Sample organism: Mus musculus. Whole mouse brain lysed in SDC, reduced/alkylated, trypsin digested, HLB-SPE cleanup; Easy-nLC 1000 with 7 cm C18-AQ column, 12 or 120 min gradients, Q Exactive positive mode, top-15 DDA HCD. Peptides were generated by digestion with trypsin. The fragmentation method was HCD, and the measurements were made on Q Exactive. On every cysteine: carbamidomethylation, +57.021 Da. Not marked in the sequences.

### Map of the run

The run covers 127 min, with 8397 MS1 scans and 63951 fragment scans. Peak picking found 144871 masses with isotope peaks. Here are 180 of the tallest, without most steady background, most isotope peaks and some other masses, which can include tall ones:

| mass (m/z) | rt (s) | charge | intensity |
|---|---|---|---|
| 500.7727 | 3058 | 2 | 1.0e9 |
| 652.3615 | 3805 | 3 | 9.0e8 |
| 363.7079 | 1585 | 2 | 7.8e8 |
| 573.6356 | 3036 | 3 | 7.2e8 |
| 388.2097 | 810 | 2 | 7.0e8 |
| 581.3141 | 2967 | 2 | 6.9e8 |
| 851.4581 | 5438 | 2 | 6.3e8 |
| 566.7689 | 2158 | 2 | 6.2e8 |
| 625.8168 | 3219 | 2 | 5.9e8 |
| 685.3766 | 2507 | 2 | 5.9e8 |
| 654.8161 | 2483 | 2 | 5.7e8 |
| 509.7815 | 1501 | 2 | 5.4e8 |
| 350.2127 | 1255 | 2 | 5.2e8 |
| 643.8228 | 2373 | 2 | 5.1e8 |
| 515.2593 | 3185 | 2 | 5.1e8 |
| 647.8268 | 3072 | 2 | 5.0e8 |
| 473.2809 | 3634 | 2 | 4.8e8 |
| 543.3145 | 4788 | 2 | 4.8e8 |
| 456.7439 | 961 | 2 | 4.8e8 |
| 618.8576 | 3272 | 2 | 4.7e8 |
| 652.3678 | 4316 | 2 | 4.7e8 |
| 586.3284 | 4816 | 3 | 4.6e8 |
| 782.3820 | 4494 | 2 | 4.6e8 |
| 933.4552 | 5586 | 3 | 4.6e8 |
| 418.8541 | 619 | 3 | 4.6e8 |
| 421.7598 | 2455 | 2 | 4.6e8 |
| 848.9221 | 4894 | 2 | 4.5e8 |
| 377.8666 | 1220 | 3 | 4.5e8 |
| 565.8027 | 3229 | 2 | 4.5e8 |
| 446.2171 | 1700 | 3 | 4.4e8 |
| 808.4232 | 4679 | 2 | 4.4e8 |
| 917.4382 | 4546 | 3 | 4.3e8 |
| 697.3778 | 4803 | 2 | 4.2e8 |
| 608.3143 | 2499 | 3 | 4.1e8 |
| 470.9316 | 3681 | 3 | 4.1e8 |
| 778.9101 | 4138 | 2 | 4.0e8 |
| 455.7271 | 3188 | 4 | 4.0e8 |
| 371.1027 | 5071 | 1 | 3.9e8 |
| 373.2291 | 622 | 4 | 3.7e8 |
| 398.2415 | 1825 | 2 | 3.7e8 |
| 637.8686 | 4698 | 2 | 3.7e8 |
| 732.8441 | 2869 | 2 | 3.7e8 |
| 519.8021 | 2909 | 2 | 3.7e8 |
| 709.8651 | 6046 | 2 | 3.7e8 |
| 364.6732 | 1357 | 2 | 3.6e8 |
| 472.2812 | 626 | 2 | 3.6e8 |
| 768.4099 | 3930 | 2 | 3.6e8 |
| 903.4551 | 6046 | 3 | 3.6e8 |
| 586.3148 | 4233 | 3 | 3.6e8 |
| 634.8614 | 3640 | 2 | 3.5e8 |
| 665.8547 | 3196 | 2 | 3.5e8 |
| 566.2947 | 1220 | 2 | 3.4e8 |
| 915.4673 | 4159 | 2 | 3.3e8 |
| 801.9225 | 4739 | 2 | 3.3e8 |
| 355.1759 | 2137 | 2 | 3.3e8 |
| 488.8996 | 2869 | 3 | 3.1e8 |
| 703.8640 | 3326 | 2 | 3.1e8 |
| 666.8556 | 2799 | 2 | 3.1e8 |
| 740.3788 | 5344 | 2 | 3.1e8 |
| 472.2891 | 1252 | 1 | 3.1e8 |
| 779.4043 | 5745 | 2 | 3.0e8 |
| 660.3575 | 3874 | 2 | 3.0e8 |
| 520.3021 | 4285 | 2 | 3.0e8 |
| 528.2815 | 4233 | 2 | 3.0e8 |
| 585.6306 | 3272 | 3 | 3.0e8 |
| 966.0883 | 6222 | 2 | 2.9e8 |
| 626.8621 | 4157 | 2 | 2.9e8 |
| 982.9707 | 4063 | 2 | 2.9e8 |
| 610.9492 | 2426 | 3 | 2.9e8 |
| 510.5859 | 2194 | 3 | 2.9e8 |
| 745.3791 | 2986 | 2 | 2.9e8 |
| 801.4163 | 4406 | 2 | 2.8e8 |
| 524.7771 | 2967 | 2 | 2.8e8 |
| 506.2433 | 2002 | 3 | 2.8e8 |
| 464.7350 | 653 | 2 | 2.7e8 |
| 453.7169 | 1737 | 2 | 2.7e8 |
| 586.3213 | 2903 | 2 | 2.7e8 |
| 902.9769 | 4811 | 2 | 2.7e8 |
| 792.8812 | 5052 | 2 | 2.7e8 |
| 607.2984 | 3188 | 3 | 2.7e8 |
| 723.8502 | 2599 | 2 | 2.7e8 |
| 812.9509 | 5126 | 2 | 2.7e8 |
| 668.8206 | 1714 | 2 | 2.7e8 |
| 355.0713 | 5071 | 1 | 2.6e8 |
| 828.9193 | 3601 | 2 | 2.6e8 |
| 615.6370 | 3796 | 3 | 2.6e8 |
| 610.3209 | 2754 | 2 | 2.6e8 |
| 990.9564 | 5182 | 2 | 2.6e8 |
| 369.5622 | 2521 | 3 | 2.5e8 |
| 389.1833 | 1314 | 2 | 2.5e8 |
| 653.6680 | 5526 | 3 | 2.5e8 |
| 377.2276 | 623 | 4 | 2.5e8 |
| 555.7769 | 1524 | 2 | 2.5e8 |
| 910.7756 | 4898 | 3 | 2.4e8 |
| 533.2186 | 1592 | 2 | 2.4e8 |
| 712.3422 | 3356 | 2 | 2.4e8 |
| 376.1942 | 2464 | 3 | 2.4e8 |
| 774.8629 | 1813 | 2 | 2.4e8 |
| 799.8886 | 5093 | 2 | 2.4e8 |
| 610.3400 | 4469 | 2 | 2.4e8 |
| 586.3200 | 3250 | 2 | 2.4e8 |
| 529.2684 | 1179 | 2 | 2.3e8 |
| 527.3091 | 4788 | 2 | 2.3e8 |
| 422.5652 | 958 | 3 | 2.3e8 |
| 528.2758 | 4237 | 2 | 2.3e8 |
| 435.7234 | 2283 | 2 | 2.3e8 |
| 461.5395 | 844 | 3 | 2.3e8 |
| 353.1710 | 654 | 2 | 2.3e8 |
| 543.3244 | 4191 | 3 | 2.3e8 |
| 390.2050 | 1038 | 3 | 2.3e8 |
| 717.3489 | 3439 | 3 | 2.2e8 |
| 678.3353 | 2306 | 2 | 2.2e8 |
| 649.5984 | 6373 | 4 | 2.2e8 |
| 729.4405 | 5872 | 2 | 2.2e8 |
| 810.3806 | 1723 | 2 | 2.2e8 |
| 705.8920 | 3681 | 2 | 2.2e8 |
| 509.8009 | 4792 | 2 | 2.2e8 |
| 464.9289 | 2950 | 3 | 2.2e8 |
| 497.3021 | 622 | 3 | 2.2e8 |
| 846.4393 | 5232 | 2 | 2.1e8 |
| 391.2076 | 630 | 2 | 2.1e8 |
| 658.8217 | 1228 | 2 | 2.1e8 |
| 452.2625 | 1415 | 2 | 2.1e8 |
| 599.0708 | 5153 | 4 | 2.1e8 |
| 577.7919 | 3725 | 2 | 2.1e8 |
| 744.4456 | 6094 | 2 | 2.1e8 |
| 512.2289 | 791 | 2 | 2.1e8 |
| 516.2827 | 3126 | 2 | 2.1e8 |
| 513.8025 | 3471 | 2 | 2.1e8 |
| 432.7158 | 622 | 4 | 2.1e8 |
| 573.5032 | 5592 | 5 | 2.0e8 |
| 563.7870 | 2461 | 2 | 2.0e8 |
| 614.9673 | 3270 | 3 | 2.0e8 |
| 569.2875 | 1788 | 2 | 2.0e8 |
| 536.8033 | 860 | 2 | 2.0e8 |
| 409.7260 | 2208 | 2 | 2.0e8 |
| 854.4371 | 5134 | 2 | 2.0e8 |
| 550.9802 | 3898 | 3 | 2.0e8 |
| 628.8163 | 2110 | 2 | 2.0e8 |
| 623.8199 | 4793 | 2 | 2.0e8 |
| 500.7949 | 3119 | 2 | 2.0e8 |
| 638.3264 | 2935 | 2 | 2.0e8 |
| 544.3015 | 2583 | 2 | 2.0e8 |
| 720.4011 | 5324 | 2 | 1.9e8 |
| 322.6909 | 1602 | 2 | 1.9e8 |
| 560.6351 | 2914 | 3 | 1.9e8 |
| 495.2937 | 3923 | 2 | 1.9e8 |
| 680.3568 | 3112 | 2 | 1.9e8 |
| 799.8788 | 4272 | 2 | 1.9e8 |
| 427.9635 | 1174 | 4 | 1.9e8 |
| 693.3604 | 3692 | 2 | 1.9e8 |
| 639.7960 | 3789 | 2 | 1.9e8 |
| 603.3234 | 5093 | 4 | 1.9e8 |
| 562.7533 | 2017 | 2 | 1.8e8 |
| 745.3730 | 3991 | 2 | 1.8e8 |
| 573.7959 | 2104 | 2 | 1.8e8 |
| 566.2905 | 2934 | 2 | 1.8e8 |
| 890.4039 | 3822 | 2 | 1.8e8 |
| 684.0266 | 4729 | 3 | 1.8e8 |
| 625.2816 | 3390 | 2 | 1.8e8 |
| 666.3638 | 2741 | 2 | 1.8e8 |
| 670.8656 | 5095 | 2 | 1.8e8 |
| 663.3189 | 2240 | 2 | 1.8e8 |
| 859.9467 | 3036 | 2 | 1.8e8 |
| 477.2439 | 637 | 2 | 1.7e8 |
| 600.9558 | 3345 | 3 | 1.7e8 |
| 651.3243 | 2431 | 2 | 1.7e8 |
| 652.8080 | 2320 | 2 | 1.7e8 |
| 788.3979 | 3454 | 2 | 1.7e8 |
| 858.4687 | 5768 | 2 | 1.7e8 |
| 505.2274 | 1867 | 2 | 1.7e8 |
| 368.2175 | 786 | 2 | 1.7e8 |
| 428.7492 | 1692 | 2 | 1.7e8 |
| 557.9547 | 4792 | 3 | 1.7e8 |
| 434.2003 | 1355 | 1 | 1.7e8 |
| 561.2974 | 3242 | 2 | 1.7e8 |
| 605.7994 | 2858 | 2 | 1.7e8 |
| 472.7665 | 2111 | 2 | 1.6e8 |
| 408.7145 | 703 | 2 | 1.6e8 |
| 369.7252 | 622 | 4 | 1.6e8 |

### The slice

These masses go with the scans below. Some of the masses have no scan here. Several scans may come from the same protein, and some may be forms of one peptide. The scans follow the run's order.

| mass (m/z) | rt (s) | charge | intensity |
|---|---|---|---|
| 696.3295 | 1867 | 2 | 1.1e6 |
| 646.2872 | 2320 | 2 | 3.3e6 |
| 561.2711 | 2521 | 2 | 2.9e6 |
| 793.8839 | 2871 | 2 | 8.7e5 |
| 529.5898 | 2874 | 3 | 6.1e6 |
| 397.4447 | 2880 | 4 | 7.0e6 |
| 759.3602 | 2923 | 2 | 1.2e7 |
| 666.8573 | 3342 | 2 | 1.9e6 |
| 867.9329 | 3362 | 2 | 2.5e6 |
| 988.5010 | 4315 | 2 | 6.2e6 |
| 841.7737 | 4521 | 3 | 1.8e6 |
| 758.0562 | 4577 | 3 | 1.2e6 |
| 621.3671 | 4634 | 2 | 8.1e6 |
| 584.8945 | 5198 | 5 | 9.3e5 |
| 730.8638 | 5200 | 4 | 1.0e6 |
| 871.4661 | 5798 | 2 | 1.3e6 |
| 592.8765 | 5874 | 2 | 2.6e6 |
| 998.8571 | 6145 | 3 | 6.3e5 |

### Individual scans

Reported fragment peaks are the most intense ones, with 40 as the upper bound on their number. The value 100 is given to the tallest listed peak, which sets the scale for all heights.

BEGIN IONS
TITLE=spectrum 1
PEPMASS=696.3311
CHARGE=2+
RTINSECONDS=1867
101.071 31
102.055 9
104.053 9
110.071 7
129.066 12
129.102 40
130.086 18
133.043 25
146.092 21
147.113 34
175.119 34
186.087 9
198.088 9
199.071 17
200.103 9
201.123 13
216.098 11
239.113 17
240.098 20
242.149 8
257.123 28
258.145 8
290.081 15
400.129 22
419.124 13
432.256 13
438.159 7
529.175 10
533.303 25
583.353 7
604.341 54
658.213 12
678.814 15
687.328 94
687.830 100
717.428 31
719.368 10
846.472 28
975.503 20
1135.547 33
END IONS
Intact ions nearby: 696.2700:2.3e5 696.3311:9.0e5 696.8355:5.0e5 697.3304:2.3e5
Peak assignments:
m/z 175.119: y1
m/z 432.256: y4
m/z 533.303: y5
m/z 604.341: y6
m/z 717.428: y7
m/z 846.472: y8
m/z 975.503: y9
m/z 1135.547: y10
m/z 257.123: b2
m/z 239.113: b2-H2O
m/z 240.098: b2-NH3
m/z 400.129: b3-NH3
m/z 529.175: b4-NH3
m/z 658.213: b5-NH3
m/z 101.071: a1
m/z 687.328: prec-H2O²⁺
m/z 687.830: prec-NH3²⁺
m/z 201.123: int TV
m/z 258.145: int GTV
m/z 290.081: int CE
m/z 419.124: int CEE
m/z 102.055: imm E
m/z 133.043: imm C(cam)
Best candidate: QQCEELATGTVR
Probability: 99%
Runners-up: -

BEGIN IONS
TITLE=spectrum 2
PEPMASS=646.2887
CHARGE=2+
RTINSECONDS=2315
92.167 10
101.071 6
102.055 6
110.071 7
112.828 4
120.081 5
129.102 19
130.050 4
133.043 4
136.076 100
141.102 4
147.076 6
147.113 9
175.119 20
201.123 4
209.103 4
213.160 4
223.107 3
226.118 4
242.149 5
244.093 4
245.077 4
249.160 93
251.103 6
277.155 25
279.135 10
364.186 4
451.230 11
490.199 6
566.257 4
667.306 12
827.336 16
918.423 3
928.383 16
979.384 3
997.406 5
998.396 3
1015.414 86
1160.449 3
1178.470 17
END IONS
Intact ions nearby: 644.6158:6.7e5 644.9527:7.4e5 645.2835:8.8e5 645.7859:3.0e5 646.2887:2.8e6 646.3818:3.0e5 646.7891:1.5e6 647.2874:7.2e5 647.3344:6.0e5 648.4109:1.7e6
Peak assignments:
m/z 175.119: y1
m/z 451.230: y3
m/z 566.257: y4
m/z 667.306: y5
m/z 827.336: y6
m/z 928.383: y7
m/z 1015.414: y8
m/z 1178.470: y9
m/z 277.155: b2
m/z 364.186: b3
m/z 997.406: y8-H2O
m/z 998.396: y8-NH3
m/z 249.160: a2
m/z 223.107: int YS-CO
m/z 251.103: int YS
m/z 102.055: imm E
m/z 120.081: imm F
m/z 133.043: imm C(cam)
m/z 136.076: imm Y
Best candidate: IYSTCTDFER
Probability: 99%
Runners-up: -

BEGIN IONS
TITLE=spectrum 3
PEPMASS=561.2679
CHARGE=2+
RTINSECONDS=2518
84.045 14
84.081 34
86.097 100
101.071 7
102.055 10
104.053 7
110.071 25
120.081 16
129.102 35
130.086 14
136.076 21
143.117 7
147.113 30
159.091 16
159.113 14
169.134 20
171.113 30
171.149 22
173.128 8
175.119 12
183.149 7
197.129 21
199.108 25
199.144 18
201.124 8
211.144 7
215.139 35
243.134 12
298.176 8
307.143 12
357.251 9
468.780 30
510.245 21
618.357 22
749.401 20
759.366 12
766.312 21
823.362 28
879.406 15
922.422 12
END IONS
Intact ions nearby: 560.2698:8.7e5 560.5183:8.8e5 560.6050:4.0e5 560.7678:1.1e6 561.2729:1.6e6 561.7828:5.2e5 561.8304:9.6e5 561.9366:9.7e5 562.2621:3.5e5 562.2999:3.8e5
Peak assignments:
m/z 147.113: y1
m/z 307.143: y2
m/z 879.406: y7
m/z 243.134: b2
m/z 129.102: y1-H2O
m/z 130.086: y1-NH3
m/z 102.055: a1
m/z 215.139: a2
m/z 84.045: imm E-H2O
m/z 84.081: imm K-NH3
m/z 86.097: imm L/I
Best candidate: EIIGECICK
Probability: 99%
Runners-up: -

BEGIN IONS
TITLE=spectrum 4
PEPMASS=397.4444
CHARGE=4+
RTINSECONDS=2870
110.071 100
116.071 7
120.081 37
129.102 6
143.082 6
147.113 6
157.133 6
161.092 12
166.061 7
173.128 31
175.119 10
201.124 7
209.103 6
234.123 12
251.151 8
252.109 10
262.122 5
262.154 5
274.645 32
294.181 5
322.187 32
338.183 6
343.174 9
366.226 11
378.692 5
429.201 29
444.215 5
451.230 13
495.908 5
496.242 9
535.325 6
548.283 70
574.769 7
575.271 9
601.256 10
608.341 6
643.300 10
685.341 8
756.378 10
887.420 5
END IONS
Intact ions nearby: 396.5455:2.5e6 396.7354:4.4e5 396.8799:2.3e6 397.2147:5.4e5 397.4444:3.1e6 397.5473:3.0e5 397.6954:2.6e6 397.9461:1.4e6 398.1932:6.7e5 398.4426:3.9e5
Peak assignments:
m/z 175.119: y1
m/z 322.187: y2
m/z 451.230: y3
m/z 548.283: y4
m/z 274.645: y4²⁺
m/z 685.341: y5
m/z 343.174: y5²⁺
m/z 756.378: y6
m/z 378.692: y6²⁺
m/z 887.420: y7
m/z 444.215: y7²⁺
m/z 574.769: y9²⁺
m/z 643.300: y10²⁺
m/z 429.201: y10³⁺
m/z 495.908: y12³⁺
m/z 161.092: a2
m/z 173.128: int SI-CO
m/z 201.124: int SI
m/z 209.103: int AH
m/z 251.151: int IH
m/z 252.109: int HN
m/z 338.183: int SIH
m/z 110.071: imm H
m/z 120.081: imm F
m/z 575.271: y9²⁺+i
Best candidate: TSIHNFMAHPEFR
Probability: 99%
Runners-up: -

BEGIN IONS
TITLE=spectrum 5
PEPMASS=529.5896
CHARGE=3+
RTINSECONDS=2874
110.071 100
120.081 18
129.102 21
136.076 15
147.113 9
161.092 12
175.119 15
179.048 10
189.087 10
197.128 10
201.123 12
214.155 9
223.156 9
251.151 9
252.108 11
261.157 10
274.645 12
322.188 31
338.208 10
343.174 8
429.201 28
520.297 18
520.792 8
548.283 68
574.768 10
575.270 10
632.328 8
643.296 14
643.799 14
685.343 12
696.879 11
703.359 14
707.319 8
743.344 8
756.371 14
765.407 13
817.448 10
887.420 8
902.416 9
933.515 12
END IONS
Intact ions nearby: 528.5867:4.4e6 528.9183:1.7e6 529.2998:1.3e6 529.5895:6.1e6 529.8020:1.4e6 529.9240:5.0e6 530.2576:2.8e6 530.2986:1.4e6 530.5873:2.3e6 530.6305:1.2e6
Same neutral mass as scan 4, at another charge and at about the same time. Recurring here: scan 4's y4²⁺, y5, y5²⁺, y6, y7, y9²⁺, y10²⁺ and y10³⁺.
Peak assignments:
m/z 175.119: y1
m/z 322.188: y2
m/z 548.283: y4
m/z 274.645: y4²⁺
m/z 685.343: y5
m/z 343.174: y5²⁺
m/z 756.371: y6
m/z 887.420: y7
m/z 574.768: y9²⁺
m/z 643.296: y10²⁺
m/z 429.201: y10³⁺
m/z 189.087: b2
m/z 902.416: b8
m/z 161.092: a2
m/z 201.123: int SI
m/z 223.156: int IH-CO
m/z 251.151: int IH
m/z 252.108: int HN
m/z 110.071: imm H
m/z 120.081: imm F
m/z 575.270: y9²⁺+i
m/z 643.799: y10²⁺+i
Best candidate: TSIHNFMAHPEFR
Probability: 99%
Runners-up: -

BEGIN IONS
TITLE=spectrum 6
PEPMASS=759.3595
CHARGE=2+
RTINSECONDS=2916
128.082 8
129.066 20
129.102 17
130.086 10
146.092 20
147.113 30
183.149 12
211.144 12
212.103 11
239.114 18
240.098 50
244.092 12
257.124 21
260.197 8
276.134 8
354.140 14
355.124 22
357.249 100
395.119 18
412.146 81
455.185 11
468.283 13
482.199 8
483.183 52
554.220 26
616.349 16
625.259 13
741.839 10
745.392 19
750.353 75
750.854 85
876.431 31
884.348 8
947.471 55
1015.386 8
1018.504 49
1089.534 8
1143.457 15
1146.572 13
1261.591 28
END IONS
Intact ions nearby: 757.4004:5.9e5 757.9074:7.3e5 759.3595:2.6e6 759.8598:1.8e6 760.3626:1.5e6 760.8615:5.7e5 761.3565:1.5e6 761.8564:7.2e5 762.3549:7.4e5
Peak assignments:
m/z 147.113: y1
m/z 260.197: y2
m/z 357.249: y3
m/z 616.349: y5
m/z 745.392: y6
m/z 876.431: y7
m/z 947.471: y8
m/z 1018.504: y9
m/z 1089.534: y10
m/z 1146.572: y11
m/z 1261.591: y12
m/z 257.124: b2
m/z 129.102: y1-H2O
m/z 130.086: y1-NH3
m/z 468.283: y4-NH3
m/z 239.114: b2-H2O
m/z 240.098: b2-NH3
m/z 354.140: b3-H2O
m/z 355.124: b3-NH3
m/z 412.146: b4-NH3
m/z 482.199: b5-H2O
m/z 483.183: b5-NH3
m/z 554.220: b6-NH3
m/z 625.259: b7-NH3
m/z 1143.457: b11-H2O
m/z 750.353: prec-H2O²⁺
m/z 129.066: int GA
m/z 183.149: int PL-CO
m/z 211.144: int PL
m/z 244.092: int QD
m/z 750.854: prec-H2O²⁺+i
Best candidate: QQDGAAAMEMQPLK
Probability: 99%
Runners-up: -

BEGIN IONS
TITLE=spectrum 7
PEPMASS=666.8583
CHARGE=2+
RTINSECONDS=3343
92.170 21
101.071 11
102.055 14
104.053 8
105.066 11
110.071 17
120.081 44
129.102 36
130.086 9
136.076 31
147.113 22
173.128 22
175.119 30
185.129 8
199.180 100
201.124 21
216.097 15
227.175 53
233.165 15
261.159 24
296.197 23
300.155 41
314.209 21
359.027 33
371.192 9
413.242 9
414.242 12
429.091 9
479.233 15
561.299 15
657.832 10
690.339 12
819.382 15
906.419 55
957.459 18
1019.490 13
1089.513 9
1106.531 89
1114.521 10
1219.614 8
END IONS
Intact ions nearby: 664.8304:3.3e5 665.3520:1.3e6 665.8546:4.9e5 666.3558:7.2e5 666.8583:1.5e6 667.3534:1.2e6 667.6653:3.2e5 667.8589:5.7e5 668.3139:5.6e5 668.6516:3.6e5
Peak assignments:
m/z 175.119: y1
m/z 561.299: y5
m/z 690.339: y6
m/z 819.382: y7
m/z 906.419: y8
m/z 1019.490: y9
m/z 1106.531: y10
m/z 1219.614: y11
m/z 227.175: b2
m/z 314.209: b3
m/z 1089.513: y10-NH3
m/z 296.197: b3-H2O
m/z 199.180: a2
m/z 173.128: int LS-CO
m/z 201.124: int LS
m/z 102.055: imm E
Best candidate: ILSLSEEGSLER
Probability: 99%
Runners-up: -

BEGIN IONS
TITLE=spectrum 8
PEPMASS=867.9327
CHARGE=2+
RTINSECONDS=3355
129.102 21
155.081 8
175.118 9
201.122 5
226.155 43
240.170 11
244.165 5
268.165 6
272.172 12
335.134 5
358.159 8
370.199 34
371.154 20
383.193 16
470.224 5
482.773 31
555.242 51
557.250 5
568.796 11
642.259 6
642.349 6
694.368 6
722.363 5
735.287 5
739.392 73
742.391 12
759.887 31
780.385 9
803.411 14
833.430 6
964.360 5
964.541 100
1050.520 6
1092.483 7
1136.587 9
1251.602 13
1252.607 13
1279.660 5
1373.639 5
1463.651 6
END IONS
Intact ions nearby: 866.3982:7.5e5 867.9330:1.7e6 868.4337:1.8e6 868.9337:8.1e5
Peak assignments:
m/z 175.118: y1
m/z 272.172: y2
m/z 739.392: y6
m/z 964.541: y8
m/z 482.773: y8²⁺
m/z 1136.587: y10
m/z 568.796: y10²⁺
m/z 1251.602: y11
m/z 759.887: y14²⁺
m/z 803.411: y15²⁺
m/z 371.154: b4
m/z 722.363: y6-NH3
m/z 155.081: int PG
m/z 226.155: int PK
m/z 268.165: int PGI
m/z 383.193: int PGID
m/z 555.242: int PGIDGD
m/z 1252.607: y11+i
Best candidate: (+42.01)-SSPGIDGDPKPPCLPR
Probability: 99%
Runners-up: -

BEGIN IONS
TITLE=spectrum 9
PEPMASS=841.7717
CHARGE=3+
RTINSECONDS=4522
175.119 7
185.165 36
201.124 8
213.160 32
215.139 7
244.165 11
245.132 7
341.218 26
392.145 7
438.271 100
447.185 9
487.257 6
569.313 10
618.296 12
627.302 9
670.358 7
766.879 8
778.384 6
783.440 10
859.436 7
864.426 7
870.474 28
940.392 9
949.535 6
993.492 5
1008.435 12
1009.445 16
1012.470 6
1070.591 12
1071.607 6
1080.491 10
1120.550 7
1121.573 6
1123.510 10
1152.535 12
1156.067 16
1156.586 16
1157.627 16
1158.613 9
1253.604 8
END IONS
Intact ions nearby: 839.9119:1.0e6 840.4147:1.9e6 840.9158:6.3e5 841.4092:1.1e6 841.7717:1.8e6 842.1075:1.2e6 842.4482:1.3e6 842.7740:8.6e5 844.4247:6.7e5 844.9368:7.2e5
Peak assignments:
m/z 244.165: y2
m/z 341.218: y3
m/z 438.271: y4
m/z 569.313: y5
m/z 670.358: y6
m/z 783.440: y7
m/z 870.474: y8
m/z 1070.591: y10
m/z 1157.627: y11
m/z 1120.550: y21²⁺
m/z 1156.067: y22²⁺
m/z 213.160: b2
m/z 1152.535: b11
m/z 1253.604: b12
m/z 627.302: b12²⁺
m/z 618.296: b12-H2O²⁺
m/z 185.165: a2
m/z 201.124: int VT
m/z 215.139: int TL
Best candidate: LVACAQSGHEVTLSSLSLTMPPPK
Probability: 99%
Runners-up: -

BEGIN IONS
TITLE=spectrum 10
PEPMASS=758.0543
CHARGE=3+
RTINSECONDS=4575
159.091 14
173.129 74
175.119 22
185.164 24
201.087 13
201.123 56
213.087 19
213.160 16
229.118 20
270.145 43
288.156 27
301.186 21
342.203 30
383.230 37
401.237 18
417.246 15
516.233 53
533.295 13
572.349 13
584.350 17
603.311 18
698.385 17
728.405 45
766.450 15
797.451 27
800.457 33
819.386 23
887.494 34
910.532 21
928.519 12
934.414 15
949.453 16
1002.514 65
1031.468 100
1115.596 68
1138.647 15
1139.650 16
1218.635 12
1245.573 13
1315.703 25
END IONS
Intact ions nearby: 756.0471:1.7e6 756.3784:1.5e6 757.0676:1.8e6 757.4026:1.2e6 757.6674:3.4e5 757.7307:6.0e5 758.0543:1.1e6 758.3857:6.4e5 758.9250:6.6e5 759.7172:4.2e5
Peak assignments:
m/z 175.119: y1
m/z 584.350: y5
m/z 728.405: y7
m/z 928.519: y9
m/z 201.087: b2
Best candidate: EALAAPMQSGPGSFTVGSPAQLR
Probability: 60%
Runners-up: anything else 40%

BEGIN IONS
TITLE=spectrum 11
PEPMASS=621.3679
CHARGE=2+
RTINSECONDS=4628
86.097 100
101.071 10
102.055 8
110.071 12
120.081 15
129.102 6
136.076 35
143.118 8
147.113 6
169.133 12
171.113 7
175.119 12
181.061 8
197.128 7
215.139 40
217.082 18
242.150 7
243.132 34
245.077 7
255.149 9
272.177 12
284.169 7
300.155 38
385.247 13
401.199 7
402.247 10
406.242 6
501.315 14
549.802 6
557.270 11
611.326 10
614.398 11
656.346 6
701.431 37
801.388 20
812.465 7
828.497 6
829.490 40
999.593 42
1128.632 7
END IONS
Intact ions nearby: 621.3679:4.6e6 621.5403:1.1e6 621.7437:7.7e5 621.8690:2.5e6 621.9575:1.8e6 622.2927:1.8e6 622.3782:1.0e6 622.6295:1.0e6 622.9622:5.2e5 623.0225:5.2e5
Peak assignments:
m/z 175.119: y1
m/z 402.247: y3
m/z 501.315: y4
m/z 614.398: y5
m/z 701.431: y6
m/z 829.490: y7
m/z 999.593: y9
m/z 1128.632: y10
m/z 243.132: b2
m/z 300.155: b3
m/z 812.465: y7-NH3
m/z 406.242: y7-H2O²⁺
m/z 215.139: a2
m/z 143.118: int GL-CO
m/z 171.113: int GL
m/z 242.150: int LQ
m/z 86.097: imm L/I
m/z 101.071: imm Q
m/z 102.055: imm E
Best candidate: IEGLQSLVNLR
Probability: 99%
Runners-up: -

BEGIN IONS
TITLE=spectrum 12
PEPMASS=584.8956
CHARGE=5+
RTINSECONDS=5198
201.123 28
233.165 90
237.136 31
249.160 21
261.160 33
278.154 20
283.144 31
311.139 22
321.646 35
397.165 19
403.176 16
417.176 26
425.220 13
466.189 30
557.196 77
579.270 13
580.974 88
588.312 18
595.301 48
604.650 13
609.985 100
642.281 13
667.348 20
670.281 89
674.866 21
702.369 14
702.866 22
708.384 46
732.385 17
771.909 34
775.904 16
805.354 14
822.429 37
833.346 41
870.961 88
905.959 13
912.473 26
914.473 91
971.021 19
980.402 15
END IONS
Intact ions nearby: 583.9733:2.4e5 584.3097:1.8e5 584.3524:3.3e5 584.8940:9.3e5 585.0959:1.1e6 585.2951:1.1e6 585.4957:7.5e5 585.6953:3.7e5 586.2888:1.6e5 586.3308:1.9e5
Peak assignments:
m/z 278.154: y2
m/z 425.220: y3
m/z 667.348: y5
m/z 674.866: y11²⁺
m/z 771.909: y13²⁺
m/z 822.429: y14²⁺
m/z 870.961: y15²⁺
m/z 580.974: y15³⁺
m/z 914.473: y16²⁺
m/z 609.985: y16³⁺
m/z 971.021: y17²⁺
m/z 237.136: b2
m/z 397.165: b3
m/z 557.196: b4
m/z 670.281: b5
m/z 833.346: b6
m/z 417.176: b6²⁺
m/z 980.402: b7
m/z 905.959: y16-NH3²⁺
m/z 642.281: a5
m/z 805.354: a6
m/z 201.123: int IS
m/z 233.165: int FI-CO
m/z 261.160: int FI
m/z 283.144: int YF-CO
m/z 311.139: int YF
Best candidate: VHCCLYFISPTGHSLRPLDLEFMK
Probability: 99%
Runners-up: -

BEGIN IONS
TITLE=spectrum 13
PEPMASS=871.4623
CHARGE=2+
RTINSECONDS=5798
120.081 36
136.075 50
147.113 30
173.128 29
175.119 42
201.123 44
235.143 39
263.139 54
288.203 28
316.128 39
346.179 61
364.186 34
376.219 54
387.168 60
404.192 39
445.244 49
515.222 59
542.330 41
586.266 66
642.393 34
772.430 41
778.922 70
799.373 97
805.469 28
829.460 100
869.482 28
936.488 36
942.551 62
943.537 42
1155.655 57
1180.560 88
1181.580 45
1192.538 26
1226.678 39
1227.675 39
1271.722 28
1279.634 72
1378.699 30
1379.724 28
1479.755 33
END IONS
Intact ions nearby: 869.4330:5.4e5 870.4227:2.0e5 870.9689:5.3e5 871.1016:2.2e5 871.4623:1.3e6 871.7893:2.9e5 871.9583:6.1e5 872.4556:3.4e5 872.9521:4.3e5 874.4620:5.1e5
Peak assignments:
m/z 175.119: y1
m/z 288.203: y2
m/z 936.488: y8
m/z 1180.560: y10
m/z 1279.634: y11
m/z 1378.699: y12
m/z 1479.755: y13
m/z 263.139: b2
m/z 364.186: b3
m/z 346.179: b3-H2O
m/z 445.244: b4-H2O
m/z 235.143: a2
m/z 120.081: imm F
m/z 136.075: imm Y
Best candidate: VYTVVDEMFLAGEIR
Probability: 90%
Runners-up: -

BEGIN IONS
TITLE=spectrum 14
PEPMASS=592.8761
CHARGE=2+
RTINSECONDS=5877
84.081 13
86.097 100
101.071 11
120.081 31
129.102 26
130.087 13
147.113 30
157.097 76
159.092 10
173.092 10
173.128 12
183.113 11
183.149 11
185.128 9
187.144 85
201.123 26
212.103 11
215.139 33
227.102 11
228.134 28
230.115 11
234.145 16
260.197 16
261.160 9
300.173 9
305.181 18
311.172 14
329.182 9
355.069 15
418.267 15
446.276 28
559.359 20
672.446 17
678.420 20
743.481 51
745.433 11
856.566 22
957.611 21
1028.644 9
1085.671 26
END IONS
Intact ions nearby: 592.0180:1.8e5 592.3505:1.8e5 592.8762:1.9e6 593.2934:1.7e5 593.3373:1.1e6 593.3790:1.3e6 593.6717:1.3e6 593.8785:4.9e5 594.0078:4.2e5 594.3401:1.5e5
Peak assignments:
m/z 147.113: y1
m/z 260.197: y2
m/z 446.276: y3
m/z 559.359: y4
m/z 672.446: y5
m/z 743.481: y6
m/z 856.566: y7
m/z 957.611: y8
m/z 1028.644: y9
m/z 1085.671: y10
m/z 157.097: b2
m/z 228.134: b3
m/z 329.182: b4
m/z 130.087: y1-NH3
m/z 311.172: b4-H2O
m/z 129.102: a2
m/z 173.092: int AT
m/z 185.128: int LA
m/z 187.144: int TL-CO
m/z 212.103: int GAT-H2O
m/z 215.139: int TL
m/z 230.115: int GAT
m/z 300.173: int LW
m/z 84.081: imm K-NH3
m/z 86.097: imm L/I
m/z 159.092: imm W
Best candidate: VGATLALLWLK
Probability: 99%
Runners-up: -

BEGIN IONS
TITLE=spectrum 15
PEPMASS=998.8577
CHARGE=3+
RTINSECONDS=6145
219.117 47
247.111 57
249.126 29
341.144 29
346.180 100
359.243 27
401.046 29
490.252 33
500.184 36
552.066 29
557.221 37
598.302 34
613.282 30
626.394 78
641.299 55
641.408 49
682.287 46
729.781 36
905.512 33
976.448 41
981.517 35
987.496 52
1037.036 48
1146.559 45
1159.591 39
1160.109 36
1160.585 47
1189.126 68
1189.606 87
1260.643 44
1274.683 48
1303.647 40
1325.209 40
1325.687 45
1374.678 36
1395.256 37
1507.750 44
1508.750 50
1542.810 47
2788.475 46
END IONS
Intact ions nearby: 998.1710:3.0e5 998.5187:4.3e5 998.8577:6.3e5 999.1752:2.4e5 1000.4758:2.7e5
Peak assignments:
m/z 976.448: y9
m/z 1146.559: y11
m/z 1507.750: y14
m/z 1160.585: y22²⁺
m/z 1189.126: y23²⁺
m/z 247.111: b2
m/z 346.180: b3
m/z 1260.643: b13
m/z 219.117: a2
m/z 1508.750: y14+i
Best candidate: M(+15.99)VVTAVGVNSQTGIIFTLLGAGGEEEEKK picked at isotope +1
Probability: 45%
Runners-up: M(+15.99)VVTAVGVN(+0.98)SQTGIIFTLLGAGGEEEEKK 20%; M(+15.99)VVTAVGVNSQ(+0.98)TGIIFTLLGAGGEEEEKK 10%; anything else 25%

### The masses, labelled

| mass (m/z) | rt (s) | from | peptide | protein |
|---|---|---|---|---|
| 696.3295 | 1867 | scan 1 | QQCEELATGTVR | Snx4 |
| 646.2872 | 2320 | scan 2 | IYSTCTDFER | Dnajc6 |
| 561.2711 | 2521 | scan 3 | EIIGECICK | Wnk2 |
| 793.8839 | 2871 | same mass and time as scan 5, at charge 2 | TSIHNFMAHPEFR | Atp2b2 |
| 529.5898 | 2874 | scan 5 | TSIHNFMAHPEFR | Atp2b2 |
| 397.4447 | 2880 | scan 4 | TSIHNFMAHPEFR | Atp2b2 |
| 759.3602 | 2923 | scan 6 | QQDGAAAMEMQPLK | Atp2b2 |
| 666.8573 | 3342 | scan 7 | ILSLSEEGSLER | Rapgef2 |
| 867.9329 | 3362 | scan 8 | (+42.01)-SSPGIDGDPKPPCLPR | Fbxl16 |
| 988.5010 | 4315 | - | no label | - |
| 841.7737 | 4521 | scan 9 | LVACAQSGHEVTLSSLSLTMPPPK | Eps15l1 |
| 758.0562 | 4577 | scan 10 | EALAAPMQSGPGSFTVGSPAQLR (uncertain) | Wnk2, if the peptide is right |
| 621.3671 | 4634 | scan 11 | IEGLQSLVNLR | Ppp1r7 |
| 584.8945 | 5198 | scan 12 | VHCCLYFISPTGHSLRPLDLEFMK | Septin3 |
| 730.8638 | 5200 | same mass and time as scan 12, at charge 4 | VHCCLYFISPTGHSLRPLDLEFMK | Septin3 |
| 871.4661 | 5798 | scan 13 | VYTVVDEMFLAGEIR | Ap2s1 |
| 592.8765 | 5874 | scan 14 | VGATLALLWLK | Gltp |
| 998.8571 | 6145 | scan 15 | M(+15.99)VVTAVGVNSQTGIIFTLLGAGGEEEEKK picked at isotope +1 (only a guess) | Atp2b2 (or a close relative), if the peptide is right |

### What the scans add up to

- Scans 4, 5 and 6: 2 peptides of Plasma membrane calcium-transporting ATPase 2 (Atp2b2, Q9R0K7). These scans cover residues 305-318 and 1117-1129 of its 1198 residues. Scan 15 may belong here too.